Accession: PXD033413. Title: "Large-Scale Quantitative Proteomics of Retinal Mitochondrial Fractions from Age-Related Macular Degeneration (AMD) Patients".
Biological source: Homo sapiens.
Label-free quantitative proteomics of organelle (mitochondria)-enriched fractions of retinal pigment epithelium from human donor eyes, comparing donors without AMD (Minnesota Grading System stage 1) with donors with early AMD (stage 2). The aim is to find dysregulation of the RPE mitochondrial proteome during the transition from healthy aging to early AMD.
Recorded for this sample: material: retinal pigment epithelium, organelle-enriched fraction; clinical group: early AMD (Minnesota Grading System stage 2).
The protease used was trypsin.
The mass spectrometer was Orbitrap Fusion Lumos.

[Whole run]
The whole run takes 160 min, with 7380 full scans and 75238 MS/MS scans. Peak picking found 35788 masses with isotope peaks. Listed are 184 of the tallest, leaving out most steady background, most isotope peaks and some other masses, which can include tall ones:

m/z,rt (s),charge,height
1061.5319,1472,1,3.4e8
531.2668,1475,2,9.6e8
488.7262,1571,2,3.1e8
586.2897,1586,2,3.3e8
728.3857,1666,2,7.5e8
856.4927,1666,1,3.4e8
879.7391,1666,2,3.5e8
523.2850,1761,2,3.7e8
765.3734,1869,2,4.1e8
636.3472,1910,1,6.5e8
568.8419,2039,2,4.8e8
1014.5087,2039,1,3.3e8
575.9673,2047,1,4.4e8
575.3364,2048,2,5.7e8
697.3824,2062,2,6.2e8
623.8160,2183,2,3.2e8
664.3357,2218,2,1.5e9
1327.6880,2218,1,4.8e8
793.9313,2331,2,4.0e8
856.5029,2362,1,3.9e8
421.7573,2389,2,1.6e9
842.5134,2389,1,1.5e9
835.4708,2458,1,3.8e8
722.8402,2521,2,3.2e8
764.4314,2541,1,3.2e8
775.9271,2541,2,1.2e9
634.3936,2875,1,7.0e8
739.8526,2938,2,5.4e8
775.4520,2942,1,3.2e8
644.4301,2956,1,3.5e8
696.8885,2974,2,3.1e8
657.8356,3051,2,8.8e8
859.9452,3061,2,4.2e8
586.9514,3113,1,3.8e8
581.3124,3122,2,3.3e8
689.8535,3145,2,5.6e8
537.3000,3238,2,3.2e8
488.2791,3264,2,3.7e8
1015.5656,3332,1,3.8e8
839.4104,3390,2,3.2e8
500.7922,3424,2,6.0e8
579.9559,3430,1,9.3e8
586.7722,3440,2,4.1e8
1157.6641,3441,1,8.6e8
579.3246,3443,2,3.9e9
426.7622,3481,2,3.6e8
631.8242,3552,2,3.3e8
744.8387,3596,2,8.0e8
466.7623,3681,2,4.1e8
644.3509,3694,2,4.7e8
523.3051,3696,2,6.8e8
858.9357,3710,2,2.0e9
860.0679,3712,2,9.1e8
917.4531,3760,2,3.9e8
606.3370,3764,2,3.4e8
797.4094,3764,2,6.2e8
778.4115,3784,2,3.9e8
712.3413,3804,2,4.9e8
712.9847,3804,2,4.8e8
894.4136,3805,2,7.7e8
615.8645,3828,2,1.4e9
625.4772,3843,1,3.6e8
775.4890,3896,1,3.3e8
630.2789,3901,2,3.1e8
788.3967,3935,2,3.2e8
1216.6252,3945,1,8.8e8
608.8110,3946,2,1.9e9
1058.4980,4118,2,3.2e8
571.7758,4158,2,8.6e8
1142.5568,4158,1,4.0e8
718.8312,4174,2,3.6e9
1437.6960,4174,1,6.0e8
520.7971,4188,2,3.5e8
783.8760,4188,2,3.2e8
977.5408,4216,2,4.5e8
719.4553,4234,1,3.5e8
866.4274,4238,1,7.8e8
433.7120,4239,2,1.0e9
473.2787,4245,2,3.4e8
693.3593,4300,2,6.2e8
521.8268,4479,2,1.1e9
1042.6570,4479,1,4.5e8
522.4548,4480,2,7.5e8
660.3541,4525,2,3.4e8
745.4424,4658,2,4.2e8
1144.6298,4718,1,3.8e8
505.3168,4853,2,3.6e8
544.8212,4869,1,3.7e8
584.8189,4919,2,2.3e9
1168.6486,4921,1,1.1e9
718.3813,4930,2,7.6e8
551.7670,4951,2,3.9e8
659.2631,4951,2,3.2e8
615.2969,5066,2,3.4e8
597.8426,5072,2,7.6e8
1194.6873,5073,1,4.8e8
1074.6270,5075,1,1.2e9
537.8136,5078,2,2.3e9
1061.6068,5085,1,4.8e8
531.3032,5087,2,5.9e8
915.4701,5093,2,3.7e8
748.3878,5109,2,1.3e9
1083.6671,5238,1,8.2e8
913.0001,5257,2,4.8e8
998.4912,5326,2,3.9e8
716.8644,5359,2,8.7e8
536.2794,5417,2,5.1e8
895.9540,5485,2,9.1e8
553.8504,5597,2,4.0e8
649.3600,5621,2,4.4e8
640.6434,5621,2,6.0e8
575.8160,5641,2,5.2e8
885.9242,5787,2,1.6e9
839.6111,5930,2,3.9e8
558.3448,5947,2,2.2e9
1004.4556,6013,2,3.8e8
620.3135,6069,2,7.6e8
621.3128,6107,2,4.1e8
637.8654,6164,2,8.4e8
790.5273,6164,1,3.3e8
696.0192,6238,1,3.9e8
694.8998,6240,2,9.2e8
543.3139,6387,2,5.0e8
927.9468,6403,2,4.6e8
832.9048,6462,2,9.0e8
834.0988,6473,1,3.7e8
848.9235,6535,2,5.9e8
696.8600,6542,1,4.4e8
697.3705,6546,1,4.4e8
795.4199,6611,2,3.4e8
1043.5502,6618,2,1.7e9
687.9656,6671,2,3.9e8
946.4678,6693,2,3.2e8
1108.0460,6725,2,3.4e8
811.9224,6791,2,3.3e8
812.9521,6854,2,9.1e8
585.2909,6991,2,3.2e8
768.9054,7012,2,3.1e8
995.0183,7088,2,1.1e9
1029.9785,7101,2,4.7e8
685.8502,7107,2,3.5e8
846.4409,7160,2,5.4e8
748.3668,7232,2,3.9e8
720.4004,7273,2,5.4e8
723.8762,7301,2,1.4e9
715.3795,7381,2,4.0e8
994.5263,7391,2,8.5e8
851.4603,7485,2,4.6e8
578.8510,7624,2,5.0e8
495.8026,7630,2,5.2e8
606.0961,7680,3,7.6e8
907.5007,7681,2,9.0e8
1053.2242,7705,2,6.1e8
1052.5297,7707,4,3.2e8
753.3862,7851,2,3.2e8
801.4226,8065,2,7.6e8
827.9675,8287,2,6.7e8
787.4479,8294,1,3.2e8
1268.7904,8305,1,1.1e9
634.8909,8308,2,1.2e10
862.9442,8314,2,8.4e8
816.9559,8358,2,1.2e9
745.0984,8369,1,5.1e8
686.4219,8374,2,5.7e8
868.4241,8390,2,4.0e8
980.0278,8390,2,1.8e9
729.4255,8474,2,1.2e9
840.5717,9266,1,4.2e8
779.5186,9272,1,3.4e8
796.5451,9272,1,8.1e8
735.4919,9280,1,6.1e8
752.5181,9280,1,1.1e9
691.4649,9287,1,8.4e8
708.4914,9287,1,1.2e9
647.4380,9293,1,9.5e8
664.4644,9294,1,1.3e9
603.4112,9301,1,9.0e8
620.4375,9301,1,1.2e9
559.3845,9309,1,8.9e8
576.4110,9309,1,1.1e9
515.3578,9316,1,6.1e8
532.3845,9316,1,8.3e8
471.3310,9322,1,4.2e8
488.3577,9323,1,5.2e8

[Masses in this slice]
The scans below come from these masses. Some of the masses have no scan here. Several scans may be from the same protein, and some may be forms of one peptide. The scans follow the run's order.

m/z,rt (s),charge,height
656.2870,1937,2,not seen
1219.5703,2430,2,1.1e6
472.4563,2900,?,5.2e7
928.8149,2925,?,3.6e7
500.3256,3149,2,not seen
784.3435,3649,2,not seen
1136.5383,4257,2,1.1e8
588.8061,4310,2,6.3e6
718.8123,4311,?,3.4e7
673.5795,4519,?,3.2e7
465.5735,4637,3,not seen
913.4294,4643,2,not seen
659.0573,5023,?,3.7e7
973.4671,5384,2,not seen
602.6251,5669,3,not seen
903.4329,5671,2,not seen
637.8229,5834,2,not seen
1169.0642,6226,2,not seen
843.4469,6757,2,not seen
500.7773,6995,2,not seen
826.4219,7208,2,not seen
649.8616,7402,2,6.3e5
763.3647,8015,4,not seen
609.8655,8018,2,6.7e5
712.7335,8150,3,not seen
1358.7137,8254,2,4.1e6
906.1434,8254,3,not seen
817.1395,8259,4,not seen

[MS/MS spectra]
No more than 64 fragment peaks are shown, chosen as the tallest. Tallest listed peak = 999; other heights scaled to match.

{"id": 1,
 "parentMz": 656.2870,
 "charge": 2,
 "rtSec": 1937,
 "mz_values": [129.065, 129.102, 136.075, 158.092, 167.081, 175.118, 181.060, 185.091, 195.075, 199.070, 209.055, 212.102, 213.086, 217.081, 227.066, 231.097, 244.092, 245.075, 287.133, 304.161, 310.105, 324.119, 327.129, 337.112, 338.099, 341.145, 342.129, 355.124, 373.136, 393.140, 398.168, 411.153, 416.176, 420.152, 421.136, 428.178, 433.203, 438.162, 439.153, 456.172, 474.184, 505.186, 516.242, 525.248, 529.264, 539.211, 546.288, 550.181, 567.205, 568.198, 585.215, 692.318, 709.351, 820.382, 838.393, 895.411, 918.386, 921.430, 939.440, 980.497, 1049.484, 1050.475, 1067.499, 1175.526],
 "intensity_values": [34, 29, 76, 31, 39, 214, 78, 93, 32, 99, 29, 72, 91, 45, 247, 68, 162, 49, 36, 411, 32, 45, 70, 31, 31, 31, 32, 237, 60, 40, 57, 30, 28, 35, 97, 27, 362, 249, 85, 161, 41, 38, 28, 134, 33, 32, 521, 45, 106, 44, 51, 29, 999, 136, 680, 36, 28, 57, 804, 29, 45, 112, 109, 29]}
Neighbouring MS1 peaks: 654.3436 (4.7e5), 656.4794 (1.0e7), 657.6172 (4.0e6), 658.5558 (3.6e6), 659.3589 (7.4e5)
Peak identities: Imm-Y 136.075 | y1-17 158.092 | y1 175.118 | internal TE-18 213.086 | a2 217.081 | b2-18 227.066 | internal TE 231.097 | internal DQ 244.092 | b2 245.075 | y2-17 287.133 | y2 304.161 | b3-18 355.124 | b3 373.136 | y3-17 416.176 | y3 433.203 | b4-18 456.172 | b4 474.184 | y8-18(2+) 525.248 | y4-17 529.264 | y4 546.288 | b5-18 585.215 | y5-17 692.318 | y5 709.351 | y6-18 820.382 | y6 838.393 | y7-18 921.430 | y7 939.440 | y8-18 1049.484 | y8-17 1050.475 | y8 1067.499
Sequence: EDQTEYLEER [99%]

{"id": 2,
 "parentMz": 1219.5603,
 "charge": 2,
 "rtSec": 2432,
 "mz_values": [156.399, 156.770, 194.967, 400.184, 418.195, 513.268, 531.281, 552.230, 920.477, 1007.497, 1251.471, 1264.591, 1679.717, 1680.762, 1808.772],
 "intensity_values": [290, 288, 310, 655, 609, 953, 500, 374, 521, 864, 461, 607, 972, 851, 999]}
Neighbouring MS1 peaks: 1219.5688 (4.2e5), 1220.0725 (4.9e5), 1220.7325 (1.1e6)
Peak identities: b4-18 400.184 | b4 418.195 | b5-18 513.268 | b5 531.281 | y9 920.477 | y10 1007.497 | y12 1264.591 | y16 1679.717 | y17 1808.772
Sequence: STQTLVEGENDEQSSTDQASAIK [90%]

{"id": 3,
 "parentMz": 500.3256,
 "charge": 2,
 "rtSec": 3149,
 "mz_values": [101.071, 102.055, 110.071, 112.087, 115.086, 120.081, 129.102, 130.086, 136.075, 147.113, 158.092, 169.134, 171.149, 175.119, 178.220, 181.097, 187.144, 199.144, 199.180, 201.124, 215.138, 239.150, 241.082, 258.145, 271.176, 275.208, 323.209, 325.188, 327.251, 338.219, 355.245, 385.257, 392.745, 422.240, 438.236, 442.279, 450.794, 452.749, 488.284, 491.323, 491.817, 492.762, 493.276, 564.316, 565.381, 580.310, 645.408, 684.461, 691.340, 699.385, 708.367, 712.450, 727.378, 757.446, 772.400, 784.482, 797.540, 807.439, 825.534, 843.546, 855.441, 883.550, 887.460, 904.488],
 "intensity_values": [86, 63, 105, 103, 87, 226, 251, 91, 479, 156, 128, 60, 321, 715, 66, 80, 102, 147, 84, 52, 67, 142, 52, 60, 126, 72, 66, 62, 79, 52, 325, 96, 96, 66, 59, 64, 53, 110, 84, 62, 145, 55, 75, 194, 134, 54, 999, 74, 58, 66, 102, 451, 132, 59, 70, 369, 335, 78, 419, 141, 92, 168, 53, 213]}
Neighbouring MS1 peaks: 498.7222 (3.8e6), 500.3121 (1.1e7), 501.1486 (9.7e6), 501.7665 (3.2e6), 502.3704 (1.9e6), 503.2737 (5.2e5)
Peak identities: Imm-R-17 112.087 | Imm-F 120.081 | y1-17 158.092 | a2 171.149 | y1 175.119 | b2 199.144 | y2-17 271.176 | y5(2+) 323.209 | a3 327.251 | b3-17 338.219 | b3 355.245 | y6-17(2+) 392.745 | y7-17(2+) 442.279 | y7(2+) 450.794 | precursor-18(2+) 491.323 | precursor-17(2+) 491.817 | b5 565.381 | y5 645.408 | b6 712.450 | y6-17 784.482 | a7 797.540 | b7 825.534 | y7-17 883.550
Sequence: VVRPLFLR [99%]

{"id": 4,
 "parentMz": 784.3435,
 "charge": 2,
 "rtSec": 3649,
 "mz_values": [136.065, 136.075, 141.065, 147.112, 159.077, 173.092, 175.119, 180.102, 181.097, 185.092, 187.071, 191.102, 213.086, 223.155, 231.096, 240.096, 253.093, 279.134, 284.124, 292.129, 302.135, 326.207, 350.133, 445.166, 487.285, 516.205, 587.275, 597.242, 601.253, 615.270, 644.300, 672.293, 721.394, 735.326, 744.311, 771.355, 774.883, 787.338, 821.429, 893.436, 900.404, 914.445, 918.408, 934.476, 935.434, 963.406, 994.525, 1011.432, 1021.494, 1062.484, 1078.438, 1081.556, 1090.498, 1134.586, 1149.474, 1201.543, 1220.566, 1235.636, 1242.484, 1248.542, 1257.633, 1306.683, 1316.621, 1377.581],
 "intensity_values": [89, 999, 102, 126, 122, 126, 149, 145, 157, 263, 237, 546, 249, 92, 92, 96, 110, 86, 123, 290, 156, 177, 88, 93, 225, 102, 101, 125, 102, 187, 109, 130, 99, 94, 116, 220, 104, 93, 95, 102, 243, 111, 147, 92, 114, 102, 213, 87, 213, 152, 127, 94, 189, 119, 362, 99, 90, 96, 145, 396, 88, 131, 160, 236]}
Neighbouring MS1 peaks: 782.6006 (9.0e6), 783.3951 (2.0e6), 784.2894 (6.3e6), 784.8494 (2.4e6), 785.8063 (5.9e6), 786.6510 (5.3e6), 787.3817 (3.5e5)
Peak identities: Imm-Y 136.075 | a2 159.077 | y2-18 173.092 | b2 187.071 | y2 191.102 | y3-18 302.135 | b3 350.133 | internal FHC(+57.02) 445.166 | y7 787.338 | b8-18 900.404 | b8 918.408 | b9 1078.438 | y10 1090.498 | b10 1149.474 | b11 1248.542 | b12 1377.581
Sequence: GEYQGVFHC(+57.02)AVETA [99%]

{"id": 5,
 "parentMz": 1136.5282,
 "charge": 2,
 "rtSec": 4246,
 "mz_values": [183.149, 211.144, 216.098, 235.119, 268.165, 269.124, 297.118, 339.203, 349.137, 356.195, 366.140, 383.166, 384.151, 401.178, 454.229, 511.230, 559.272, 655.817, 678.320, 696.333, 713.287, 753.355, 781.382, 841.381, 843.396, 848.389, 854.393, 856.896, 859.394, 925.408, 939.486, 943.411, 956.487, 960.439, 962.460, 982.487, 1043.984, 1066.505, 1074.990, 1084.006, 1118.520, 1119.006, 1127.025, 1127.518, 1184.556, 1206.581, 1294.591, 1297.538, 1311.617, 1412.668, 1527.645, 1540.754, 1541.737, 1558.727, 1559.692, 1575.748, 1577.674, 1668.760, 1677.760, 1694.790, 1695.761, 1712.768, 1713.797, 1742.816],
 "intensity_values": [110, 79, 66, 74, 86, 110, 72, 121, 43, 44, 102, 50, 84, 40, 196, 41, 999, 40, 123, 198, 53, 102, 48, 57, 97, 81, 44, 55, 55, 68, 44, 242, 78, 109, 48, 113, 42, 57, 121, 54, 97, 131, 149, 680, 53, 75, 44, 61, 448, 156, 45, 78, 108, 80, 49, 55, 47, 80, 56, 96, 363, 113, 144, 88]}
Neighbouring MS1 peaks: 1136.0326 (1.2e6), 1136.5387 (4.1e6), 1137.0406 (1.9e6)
Peak identities: no ion series assigned
Sequence: no reliable match

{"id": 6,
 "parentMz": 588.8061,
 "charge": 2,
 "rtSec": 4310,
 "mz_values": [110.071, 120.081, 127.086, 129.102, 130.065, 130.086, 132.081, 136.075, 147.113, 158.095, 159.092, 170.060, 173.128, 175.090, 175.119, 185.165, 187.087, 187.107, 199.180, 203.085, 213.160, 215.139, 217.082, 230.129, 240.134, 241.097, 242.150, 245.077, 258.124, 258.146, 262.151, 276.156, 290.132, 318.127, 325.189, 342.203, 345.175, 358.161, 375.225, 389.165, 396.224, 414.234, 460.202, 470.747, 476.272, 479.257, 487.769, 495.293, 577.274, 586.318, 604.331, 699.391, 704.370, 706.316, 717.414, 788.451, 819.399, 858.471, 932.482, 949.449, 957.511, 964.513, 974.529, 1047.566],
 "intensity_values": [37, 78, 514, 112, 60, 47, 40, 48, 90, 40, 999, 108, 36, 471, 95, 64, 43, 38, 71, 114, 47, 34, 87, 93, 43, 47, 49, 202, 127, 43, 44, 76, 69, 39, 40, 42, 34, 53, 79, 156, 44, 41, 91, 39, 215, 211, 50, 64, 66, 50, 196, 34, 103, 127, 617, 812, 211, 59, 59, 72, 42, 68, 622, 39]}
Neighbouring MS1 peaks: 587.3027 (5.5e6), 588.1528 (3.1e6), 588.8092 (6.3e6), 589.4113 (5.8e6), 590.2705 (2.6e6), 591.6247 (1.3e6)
Peak identities: y1-18 129.102 | y1-17 130.086 | y1 147.113 | Imm-W 159.092 | a2 175.090 | b2 203.085 | internal WA-28 230.129 | internal LQ 242.150 | internal WA 258.124 | y2-18 258.146 | y2 276.156 | internal MW-28 290.132 | internal MW 318.127 | y3 375.225 | b3 389.165 | internal ALQT 414.234 | b4 460.202 | y4 476.272 | y8-17(2+) 479.257 | y8(2+) 487.769 | y5-18 586.318 | y5 604.331 | y6 717.414 | y7 788.451 | y8-17 957.511 | y8 974.529
Sequence: AMWALQTVEK [99%]

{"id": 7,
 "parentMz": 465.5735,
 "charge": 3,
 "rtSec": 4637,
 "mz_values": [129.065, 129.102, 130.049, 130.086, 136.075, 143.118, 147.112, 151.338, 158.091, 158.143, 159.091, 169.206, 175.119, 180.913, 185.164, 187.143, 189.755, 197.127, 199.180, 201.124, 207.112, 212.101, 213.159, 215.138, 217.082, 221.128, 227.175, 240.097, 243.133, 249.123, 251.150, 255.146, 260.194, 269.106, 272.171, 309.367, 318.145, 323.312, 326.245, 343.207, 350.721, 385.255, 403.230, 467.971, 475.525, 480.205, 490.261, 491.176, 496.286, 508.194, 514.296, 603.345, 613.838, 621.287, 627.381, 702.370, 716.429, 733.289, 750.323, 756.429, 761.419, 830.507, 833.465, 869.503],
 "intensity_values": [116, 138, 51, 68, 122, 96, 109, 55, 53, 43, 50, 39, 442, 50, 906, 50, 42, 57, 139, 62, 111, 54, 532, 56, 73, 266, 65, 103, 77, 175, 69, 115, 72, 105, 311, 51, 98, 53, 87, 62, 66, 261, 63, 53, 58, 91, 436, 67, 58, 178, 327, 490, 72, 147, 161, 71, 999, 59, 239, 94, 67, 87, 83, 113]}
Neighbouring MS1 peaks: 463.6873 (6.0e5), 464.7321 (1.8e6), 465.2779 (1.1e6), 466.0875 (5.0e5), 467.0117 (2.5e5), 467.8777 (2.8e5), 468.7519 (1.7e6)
Peak identities: y1-17 158.091 | y1 175.119 | b2-18 240.097 | y2-17 255.146 | y2 272.171 | y3 385.255 | y4-18 496.286 | b4-18 508.194 | y4 514.296 | y5 627.381 | b6-18 750.323 | y6 756.429 | y7 869.503
Sequence: EQMHLELELPR [99%]
Likely interfering peptide: VIILSLDR [z=2] - b2 213.159 | b3 326.245 | y3 403.230 | y4 490.261 | y5 603.345 | y6 716.429

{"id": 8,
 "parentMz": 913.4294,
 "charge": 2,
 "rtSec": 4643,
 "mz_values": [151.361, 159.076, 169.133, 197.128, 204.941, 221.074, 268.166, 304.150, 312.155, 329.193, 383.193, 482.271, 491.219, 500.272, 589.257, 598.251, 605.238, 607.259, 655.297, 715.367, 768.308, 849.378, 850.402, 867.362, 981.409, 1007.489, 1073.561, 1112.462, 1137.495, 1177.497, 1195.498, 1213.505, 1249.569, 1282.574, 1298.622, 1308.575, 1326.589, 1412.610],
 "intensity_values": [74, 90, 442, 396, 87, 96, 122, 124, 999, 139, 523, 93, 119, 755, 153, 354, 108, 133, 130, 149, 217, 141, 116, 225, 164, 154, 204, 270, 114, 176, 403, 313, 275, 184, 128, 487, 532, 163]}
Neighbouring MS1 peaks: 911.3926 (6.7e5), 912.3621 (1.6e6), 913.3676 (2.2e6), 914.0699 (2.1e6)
Peak identities: internal PV-28 169.133 | internal PV 197.128 | y3 304.150 | internal PVD 312.155 | internal PVDA 383.193 | b9(2+) 491.219 | y5 500.272 | b11-18(2+) 598.251 | b6 605.238 | b11(2+) 607.259 | b12-17(2+) 655.297 | b7 768.308 | b8-18 849.378 | b8 867.362 | b9 981.409 | b10 1112.462 | b11-18 1195.498 | b11 1213.505 | b12-18 1308.575 | b12 1326.589
Sequence: ESGGHHYVNMTLPVDAV [99%]

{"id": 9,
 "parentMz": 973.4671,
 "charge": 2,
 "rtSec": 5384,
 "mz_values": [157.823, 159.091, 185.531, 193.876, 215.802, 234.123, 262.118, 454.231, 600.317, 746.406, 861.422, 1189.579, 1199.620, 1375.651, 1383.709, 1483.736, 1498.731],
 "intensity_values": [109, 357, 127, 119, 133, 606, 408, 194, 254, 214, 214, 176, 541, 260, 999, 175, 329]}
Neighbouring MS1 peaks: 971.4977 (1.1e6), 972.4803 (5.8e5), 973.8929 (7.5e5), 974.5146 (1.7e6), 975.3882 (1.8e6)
Peak identities: Imm-W 159.091 | a2 234.123 | b2 262.118 | internal PQLD 454.231 | y10(2+) 600.317 | y6 746.406 | y7 861.422 | y10 1199.620 | y12 1383.709 | y13 1498.731
Sequence: NFWDPSPQLDTQQEIK [90%]

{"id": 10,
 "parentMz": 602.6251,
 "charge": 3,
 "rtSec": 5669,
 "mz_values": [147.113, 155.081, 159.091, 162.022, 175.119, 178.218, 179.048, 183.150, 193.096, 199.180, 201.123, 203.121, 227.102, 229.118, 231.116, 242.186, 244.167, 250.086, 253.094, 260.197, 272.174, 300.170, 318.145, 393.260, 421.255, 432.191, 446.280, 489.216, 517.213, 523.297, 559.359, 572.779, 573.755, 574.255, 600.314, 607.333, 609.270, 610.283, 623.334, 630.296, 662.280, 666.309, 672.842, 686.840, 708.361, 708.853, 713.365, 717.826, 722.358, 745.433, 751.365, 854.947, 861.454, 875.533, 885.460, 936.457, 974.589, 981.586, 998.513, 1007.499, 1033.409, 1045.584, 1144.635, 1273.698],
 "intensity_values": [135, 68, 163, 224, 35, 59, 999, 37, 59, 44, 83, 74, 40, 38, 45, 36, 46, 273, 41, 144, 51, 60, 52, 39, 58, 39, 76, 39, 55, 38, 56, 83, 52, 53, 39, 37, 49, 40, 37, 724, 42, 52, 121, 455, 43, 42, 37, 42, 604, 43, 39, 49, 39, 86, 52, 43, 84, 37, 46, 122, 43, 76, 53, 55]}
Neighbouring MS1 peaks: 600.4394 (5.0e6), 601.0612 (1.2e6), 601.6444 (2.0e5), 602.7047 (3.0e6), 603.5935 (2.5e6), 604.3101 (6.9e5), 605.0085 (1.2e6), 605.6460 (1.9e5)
Peak identities: Imm-W 159.091 | y1 179.048 | a2 199.180 | internal DL-28 201.123 | internal DL 229.118 | y2 250.086 | internal HD 253.094 | a4 393.260 | b4 421.255 | b10(2+) 572.779 | b5 607.333 | b11(2+) 630.296 | b12(2+) 686.840 | b13(2+) 722.358 | b8 936.457 | b9 1007.499
Sequence: LLGHWEEAAHDLALAC(+57.02) [99%]

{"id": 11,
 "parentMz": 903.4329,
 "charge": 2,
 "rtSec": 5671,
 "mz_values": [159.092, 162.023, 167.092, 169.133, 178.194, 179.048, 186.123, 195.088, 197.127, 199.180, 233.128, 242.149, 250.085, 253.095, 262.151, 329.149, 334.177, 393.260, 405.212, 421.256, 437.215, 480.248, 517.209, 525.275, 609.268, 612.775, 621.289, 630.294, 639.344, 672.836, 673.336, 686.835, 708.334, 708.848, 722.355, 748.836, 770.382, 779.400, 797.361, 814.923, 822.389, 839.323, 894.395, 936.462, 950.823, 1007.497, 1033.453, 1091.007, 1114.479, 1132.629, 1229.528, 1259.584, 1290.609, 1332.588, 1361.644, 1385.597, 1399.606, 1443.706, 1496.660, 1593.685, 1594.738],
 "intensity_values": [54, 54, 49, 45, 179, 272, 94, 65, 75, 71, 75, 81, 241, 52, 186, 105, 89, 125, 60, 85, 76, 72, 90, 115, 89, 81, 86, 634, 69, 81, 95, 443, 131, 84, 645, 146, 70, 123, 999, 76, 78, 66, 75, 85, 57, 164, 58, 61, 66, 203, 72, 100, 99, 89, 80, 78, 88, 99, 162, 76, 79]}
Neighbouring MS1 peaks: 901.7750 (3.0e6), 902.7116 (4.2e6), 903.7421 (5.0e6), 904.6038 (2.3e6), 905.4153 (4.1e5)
The same neutral mass as scan 10, in a different charge state and at about the same time. Shared peaks include that scan's b4, b8, b9, b11(2+), b12(2+), b13(2+), y1 and y2.
Peak identities: Imm-W 159.092 | y1 179.048 | a2 199.180 | y2 250.085 | a4 393.260 | b4 421.256 | internal AHDL 437.215 | b11-18(2+) 621.289 | b11(2+) 630.294 | b12(2+) 686.835 | b13(2+) 722.355 | b8 936.462 | b9 1007.497 | b11 1259.584 | b13 1443.706
Sequence: LLGHWEEAAHDLALAC(+57.02) [99%]

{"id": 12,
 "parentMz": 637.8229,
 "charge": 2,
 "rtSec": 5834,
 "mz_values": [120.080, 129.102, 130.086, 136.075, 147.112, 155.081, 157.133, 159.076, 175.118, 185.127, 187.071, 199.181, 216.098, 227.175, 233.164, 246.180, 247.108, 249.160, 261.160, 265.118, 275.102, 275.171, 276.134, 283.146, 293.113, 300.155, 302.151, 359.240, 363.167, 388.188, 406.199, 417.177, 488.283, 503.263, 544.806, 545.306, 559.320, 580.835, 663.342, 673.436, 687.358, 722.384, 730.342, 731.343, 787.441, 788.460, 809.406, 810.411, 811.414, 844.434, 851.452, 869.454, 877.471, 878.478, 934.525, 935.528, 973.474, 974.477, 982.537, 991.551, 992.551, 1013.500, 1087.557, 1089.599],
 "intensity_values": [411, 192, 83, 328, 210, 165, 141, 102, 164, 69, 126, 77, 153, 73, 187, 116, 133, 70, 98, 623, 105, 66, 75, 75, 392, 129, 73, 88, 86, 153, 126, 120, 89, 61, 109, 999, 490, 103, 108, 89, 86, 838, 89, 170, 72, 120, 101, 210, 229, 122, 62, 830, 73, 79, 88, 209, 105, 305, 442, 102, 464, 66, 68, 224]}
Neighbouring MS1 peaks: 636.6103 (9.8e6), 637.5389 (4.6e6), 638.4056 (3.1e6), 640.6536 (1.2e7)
Peak identities: Imm-F 120.080 | Imm-Y 136.075 | internal AL-28 157.133 | y1 175.118 | internal AL 185.127 | internal LF-28 233.164 | internal LF 261.160 | a2 265.118 | b2-18 275.102 | b2 293.113 | y3 359.240 | b3-18 388.188 | b3 406.199 | y4 488.283 | y5 559.320 | y6 722.384 | y7 869.454 | y8 982.537
Sequence: EYLFYAEALR [99%]

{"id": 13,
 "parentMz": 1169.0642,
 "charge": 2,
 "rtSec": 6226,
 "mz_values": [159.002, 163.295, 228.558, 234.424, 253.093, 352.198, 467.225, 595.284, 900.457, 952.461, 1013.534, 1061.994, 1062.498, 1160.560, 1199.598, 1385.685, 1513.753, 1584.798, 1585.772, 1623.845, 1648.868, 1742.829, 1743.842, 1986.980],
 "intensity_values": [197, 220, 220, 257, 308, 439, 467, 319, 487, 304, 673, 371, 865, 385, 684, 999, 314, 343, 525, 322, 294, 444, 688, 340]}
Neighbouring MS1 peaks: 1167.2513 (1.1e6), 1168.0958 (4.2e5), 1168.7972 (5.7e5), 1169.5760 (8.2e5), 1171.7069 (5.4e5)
Peak identities: internal HD 253.093 | b3 352.198 | b4 467.225 | b5 595.284 | y7 900.457 | b9 952.461 | y8 1013.534 | y18(2+) 1061.994 | y18(2+) isotope 1062.498 | precursor-17(2+) 1160.560 | y10 1199.598 | y11 1385.685 | y12 1513.753 | y13 1584.798 | y15 1742.829 | y15 isotope 1743.842
Sequence: TLHDQGTAQWADLSSQFYLR [99%]

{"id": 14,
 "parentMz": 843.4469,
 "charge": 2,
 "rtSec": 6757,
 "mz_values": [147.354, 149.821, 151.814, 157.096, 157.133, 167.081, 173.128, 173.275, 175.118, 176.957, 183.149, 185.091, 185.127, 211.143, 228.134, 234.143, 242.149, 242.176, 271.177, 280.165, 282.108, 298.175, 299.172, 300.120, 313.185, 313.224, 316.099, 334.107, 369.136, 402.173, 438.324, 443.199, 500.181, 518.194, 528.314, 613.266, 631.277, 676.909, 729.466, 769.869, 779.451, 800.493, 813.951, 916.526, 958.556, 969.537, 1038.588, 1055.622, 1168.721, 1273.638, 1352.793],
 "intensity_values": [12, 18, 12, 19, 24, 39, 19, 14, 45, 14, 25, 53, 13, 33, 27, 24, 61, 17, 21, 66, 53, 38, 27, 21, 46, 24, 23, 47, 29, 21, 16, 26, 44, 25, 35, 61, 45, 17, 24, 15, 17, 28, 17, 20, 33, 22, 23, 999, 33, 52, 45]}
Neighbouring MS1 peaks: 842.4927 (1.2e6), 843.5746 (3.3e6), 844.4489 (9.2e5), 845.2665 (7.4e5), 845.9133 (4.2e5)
Peak identities: internal PS-28 157.096 | internal PS-18 167.081 | y1 175.118 | internal IP-28 183.149 | internal PS 185.091 | internal IP 211.143 | internal IN 228.134 | y2-17 271.177 | internal PSI-18 280.165 | internal SDP-18 282.108 | internal PSI 298.175 | internal SDP 300.120 | b3-18 316.099 | b3 334.107 | b5-18 500.181 | b5 518.194 | y10(2+) 528.314 | b6-18 613.266 | b6 631.277 | y13(2+) 676.909 | y6 729.466 | y7 800.493 | y9 958.556 | y10-17 1038.588 | y10 1055.622 | y11 1168.721 | y13 1352.793
Sequence: MSDPSIPSAATLINIR [90%]

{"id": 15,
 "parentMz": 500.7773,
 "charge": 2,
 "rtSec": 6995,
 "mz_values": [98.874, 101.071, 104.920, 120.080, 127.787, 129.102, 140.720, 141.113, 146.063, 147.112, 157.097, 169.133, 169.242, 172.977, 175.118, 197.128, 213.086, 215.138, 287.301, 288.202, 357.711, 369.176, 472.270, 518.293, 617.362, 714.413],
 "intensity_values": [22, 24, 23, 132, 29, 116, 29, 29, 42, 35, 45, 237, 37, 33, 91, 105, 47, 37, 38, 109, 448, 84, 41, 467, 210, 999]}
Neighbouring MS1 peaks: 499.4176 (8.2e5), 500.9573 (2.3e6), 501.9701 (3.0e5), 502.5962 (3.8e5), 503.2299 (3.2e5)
Peak identities: a1 146.063 | internal PV-28 169.133 | y1 175.118 | internal PV 197.128 | y2 288.202 | y6(2+) 357.711 | y4 518.293 | y5 617.362 | y6 714.413
Sequence: (+42.01)-MIPVTELR [99%]

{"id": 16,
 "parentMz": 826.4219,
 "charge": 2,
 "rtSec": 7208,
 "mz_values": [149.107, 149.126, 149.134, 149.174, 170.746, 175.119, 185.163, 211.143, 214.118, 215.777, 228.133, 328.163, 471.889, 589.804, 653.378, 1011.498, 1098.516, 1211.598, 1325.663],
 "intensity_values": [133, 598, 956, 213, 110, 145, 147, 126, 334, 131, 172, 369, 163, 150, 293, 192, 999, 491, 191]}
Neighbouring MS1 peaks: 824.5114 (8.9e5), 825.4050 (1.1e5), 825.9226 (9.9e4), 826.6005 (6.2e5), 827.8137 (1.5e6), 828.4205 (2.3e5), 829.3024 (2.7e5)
Peak identities: y1 175.119 | b2 214.118 | internal NL 228.133 | b3 328.163 | y5 653.378 | y8 1011.498 | y9 1098.516 | y10 1211.598
Sequence: VNNLISDQDFFALR [99%]

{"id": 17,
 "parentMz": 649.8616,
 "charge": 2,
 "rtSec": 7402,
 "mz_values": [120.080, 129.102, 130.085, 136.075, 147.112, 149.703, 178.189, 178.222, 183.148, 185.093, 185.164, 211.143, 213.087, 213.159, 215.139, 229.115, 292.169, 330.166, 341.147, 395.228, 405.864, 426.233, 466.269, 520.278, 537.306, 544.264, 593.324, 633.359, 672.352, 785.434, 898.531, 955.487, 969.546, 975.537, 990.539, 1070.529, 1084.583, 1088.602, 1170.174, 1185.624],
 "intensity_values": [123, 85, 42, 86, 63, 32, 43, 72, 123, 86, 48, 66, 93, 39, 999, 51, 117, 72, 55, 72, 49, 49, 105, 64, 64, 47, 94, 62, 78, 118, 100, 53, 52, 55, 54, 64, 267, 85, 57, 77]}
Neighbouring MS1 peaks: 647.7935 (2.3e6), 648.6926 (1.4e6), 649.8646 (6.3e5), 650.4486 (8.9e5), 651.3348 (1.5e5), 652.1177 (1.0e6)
Peak identities: internal DP-28 185.093 | internal DP 213.087 | y2 215.139 | internal LD 229.115 | y3 330.166 | b6 672.352 | b7 785.434 | b8 898.531 | b9 969.546 | b10 1084.583
Sequence: KLDVTDLLADPV [80%] / none of these [20%]

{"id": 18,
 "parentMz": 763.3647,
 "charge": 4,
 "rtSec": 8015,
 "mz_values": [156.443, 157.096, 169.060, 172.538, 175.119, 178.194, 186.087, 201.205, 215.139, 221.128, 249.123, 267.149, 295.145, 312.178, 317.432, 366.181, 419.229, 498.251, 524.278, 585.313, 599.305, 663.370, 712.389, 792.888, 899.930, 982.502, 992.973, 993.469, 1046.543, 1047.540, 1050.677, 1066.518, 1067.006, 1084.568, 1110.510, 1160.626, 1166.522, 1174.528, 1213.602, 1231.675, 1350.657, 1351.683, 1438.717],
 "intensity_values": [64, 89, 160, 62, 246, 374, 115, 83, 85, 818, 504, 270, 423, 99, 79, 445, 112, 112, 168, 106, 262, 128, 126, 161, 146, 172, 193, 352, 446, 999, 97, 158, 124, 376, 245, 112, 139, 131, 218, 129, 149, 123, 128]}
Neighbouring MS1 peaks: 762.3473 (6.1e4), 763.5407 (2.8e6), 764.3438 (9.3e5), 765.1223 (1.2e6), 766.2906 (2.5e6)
Peak identities: y1 175.119 | a2 221.128 | b2 249.123 | y2 312.178 | b4 419.229 | y3 498.251 | y4 599.305 | y5 712.389 | y13(2+) 792.888 | y15(2+) 899.930 | y17(2+) 992.973 | y17(2+) isotope 993.469 | b10 1066.518 | y9 1084.568 | y20(2+) 1174.528 | y10 1213.602 | y11 1350.657
Sequence: TFLGVGQESFGEVDFSHEGPAFLTWHR [99%]

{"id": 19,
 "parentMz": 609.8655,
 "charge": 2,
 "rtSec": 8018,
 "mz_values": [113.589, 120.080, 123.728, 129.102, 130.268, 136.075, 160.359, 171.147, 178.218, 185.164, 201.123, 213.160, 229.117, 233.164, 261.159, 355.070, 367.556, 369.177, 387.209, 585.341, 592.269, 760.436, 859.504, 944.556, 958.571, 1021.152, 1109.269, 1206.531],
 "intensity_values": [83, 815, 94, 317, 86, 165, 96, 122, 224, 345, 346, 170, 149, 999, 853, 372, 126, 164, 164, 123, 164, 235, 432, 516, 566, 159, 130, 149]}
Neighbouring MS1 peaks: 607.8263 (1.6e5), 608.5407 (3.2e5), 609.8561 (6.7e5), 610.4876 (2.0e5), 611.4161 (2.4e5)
Peak identities: Imm-F 120.080 | y1-18 129.102 | internal IV-28 185.164 | internal IV 213.160 | a2 233.164 | b2 261.159 | internal C(+57.02)LL 387.209 | y6 760.436 | y7 859.504 | b8 958.571
Sequence: FIVVC(+57.02)LLLNK [90%]

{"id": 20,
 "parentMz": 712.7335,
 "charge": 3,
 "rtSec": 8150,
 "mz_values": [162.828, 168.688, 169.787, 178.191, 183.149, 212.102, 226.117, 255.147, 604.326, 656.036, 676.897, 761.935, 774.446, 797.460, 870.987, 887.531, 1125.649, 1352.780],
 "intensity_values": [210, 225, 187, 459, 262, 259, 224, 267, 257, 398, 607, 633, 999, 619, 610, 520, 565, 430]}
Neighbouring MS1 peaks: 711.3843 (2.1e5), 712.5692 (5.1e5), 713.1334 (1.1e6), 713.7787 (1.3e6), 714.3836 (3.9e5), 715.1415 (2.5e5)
Peak identities: internal GPG 212.102 | internal PGA 226.117 | y20(3+) 656.036 | y13(2+) 676.897 | y15(2+) 761.935 | y7 774.446 | y16(2+) 797.460 | y17(2+) 870.987 | y8 887.531 | y10 1125.649 | y13 1352.780
Sequence: IGPGAFAGLGGLTHLSLASLQR [90%]

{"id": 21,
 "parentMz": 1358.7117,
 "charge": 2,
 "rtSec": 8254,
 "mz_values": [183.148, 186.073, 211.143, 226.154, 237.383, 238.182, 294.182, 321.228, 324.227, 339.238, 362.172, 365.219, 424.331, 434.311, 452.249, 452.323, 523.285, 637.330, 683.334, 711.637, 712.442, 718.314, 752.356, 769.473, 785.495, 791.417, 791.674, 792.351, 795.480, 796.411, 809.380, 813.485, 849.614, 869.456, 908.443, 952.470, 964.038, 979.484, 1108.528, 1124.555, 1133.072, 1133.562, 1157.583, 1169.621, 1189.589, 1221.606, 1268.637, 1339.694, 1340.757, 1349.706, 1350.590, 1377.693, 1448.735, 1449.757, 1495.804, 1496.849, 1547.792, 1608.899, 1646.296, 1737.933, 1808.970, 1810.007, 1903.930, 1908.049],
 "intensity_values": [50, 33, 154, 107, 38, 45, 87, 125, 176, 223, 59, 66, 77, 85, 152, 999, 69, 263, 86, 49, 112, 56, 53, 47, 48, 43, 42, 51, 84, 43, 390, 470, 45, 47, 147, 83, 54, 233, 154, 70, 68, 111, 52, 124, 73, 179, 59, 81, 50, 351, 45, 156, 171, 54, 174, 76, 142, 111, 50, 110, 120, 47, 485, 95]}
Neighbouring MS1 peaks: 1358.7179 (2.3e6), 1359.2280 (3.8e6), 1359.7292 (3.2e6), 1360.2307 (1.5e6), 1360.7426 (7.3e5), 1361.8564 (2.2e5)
Peak identities: internal PL-28 183.148 | internal PL 211.143 | b2 226.154 | y2 294.182 | b3-18 321.228 | internal PLL 324.227 | b3 339.238 | internal PYT 362.172 | y3 365.219 | a4 424.331 | b4-18 434.311 | y4 452.249 | b4 452.323 | y5 523.285 | y6 637.330 | b6 712.442 | y7 752.356 | a7 785.495 | y8-17 792.351 | b7-18 795.480 | y8 809.380 | b7 813.485 | y9 908.443 | y20(2+) 952.470 | y10 979.484 | y11 1108.528 | y23-17(2+) 1124.555 | b23(2+) 1133.072 | b11 1169.621 | y24(2+) 1189.589 | y12 1221.606 | precursor-18(2+) 1349.706 | y14 1377.693 | y15 1448.735 | b15 1495.804 | y16 1547.792 | b16 1608.899 | b17 1737.933 | b18 1808.970 | y20 1903.930 | b19 1908.049
Sequence: KPLLPYTPGSDVAGVIEAVGDNASAFK [99%]

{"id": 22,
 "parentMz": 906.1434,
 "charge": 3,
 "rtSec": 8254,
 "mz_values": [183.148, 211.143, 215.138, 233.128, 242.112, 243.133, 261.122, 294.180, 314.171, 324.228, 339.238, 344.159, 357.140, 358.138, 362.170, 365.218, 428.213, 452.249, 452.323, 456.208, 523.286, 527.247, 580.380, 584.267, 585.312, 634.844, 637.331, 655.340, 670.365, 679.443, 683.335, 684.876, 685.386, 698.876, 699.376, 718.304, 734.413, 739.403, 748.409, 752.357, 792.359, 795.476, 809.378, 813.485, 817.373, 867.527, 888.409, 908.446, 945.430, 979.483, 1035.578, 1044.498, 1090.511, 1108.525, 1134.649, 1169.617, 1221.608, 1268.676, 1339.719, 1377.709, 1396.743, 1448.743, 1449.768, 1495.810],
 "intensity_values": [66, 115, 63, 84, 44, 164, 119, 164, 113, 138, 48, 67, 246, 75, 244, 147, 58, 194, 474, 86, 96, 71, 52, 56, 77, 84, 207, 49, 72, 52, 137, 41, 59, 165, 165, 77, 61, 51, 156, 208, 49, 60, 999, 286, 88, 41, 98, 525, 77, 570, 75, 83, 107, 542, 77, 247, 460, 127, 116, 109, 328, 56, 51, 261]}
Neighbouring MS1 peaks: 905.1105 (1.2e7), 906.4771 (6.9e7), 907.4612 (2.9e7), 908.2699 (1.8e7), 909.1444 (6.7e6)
Same neutral mass as scan 21, at another charge and at about the same time. The peaks in common include that scan's y7, y8, y9, y10, y11, y12, y14 and y15.
Peak identities: internal PL-28 183.148 | internal PL 211.143 | internal IE-28 215.138 | internal PY-28 233.128 | internal PGS 242.112 | internal IE 243.133 | internal PY 261.122 | y2 294.180 | internal IEA 314.171 | internal PLL 324.228 | b3 339.238 | internal PYT-18 344.159 | internal PGSD 357.140 | internal GDNA 358.138 | internal PYT 362.170 | y3 365.218 | y4 452.249 | b4 452.323 | internal PGSDV 456.208 | y5 523.286 | internal PGSDVA 527.247 | b11(2+) 585.312 | b12(2+) 634.844 | y6 637.331 | b13(2+) 670.365 | internal PLLPYT 685.386 | b14(2+) 698.876 | b14(2+) isotope 699.376 | b15-18(2+) 739.403 | b15(2+) 748.409 | y7 752.357 | b7-18 795.476 | y8 809.378 | b7 813.485 | y9 908.446 | y10 979.483 | y11-18 1090.511 | y11 1108.525 | b11 1169.617 | y12 1221.608 | b12 1268.676 | b13 1339.719 | y14 1377.709 | b14 1396.743 | y15 1448.743 | b15 1495.810
Sequence: KPLLPYTPGSDVAGVIEAVGDNASAFK [99%]

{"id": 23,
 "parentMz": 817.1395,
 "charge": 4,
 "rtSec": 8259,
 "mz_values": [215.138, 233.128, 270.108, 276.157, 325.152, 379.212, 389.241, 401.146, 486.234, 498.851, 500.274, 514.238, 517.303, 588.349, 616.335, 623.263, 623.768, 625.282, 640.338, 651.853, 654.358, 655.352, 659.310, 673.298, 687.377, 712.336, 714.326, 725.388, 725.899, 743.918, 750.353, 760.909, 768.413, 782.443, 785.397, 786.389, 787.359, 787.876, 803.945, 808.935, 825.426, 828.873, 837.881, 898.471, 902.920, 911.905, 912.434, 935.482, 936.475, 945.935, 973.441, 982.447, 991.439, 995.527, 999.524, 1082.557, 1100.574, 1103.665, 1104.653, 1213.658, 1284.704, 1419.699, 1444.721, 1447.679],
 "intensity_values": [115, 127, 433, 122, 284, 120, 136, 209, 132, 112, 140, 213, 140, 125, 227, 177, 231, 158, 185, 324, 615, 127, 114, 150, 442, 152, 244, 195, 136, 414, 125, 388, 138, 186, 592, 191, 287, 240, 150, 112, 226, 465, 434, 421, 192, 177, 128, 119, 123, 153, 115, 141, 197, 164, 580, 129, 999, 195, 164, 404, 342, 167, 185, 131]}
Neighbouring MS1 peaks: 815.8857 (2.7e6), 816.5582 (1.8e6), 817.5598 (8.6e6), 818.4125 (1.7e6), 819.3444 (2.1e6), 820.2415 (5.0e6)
Peak identities: internal LT 215.138 | b3 270.108 | y2 276.157 | internal HQL 379.212 | y3 389.241 | b4 401.146 | y8(2+) 500.274 | b5 514.238 | y4 517.303 | b12(2+) 623.263 | b12(2+) isotope 623.768 | y5 654.358 | b14-18(2+) 714.326 | b7 750.353 | y6 785.397 | b16(2+) 787.359 | y13-17(2+) 787.876 | b17-18(2+) 828.873 | b17(2+) 837.881 | y7 898.471 | b19(2+) 991.439 | y8 999.524 | y9-18 1082.557 | y9 1100.574 | y10 1213.658 | y11 1284.704 | y12 1444.721
Sequence: DGPMIVHDEHGGVTAGTFC(+57.02)ALTTLMHQLEK [99%]

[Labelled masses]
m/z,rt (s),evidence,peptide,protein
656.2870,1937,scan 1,EDQTEYLEER,HSP90AA1 (or a close relative)
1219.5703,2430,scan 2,STQTLVEGENDEQSSTDQASAIK,UBR4
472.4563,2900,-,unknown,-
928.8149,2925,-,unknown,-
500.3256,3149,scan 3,VVRPLFLR,REEP6
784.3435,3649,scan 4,GEYQGVFHC(+57.02)AVETA,SLC25A10
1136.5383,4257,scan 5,unknown,-
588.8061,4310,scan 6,AMWALQTVEK,TMEM205
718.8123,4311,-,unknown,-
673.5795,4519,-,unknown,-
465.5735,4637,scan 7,EQMHLELELPR,PDE4B
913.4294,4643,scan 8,ESGGHHYVNMTLPVDAV,UFSP2
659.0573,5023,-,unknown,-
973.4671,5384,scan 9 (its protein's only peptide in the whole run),NFWDPSPQLDTQQEIK,WDR41 (rests on one peptide)
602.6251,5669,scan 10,LLGHWEEAAHDLALAC(+57.02),ST13 (or a close relative)
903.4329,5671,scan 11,LLGHWEEAAHDLALAC(+57.02),ST13 (or a close relative)
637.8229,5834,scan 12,EYLFYAEALR,SNX4
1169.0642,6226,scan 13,TLHDQGTAQWADLSSQFYLR,UBA1
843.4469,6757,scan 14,MSDPSIPSAATLINIR,RRAGA (or a close relative)
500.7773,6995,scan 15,(+42.01)-MIPVTELR,LRRC8A
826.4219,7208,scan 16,VNNLISDQDFFALR,LYSMD3
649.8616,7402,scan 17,KLDVTDLLADPV (uncertain),"SCD5, if the peptide is right"
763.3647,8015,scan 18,TFLGVGQESFGEVDFSHEGPAFLTWHR,TYRP1
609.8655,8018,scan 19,FIVVC(+57.02)LLLNK,SCAI
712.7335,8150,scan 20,IGPGAFAGLGGLTHLSLASLQR,TSKU
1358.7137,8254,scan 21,KPLLPYTPGSDVAGVIEAVGDNASAFK,CRYZ
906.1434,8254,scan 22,KPLLPYTPGSDVAGVIEAVGDNASAFK,CRYZ
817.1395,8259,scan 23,DGPMIVHDEHGGVTAGTFC(+57.02)ALTTLMHQLEK,PTPRZ1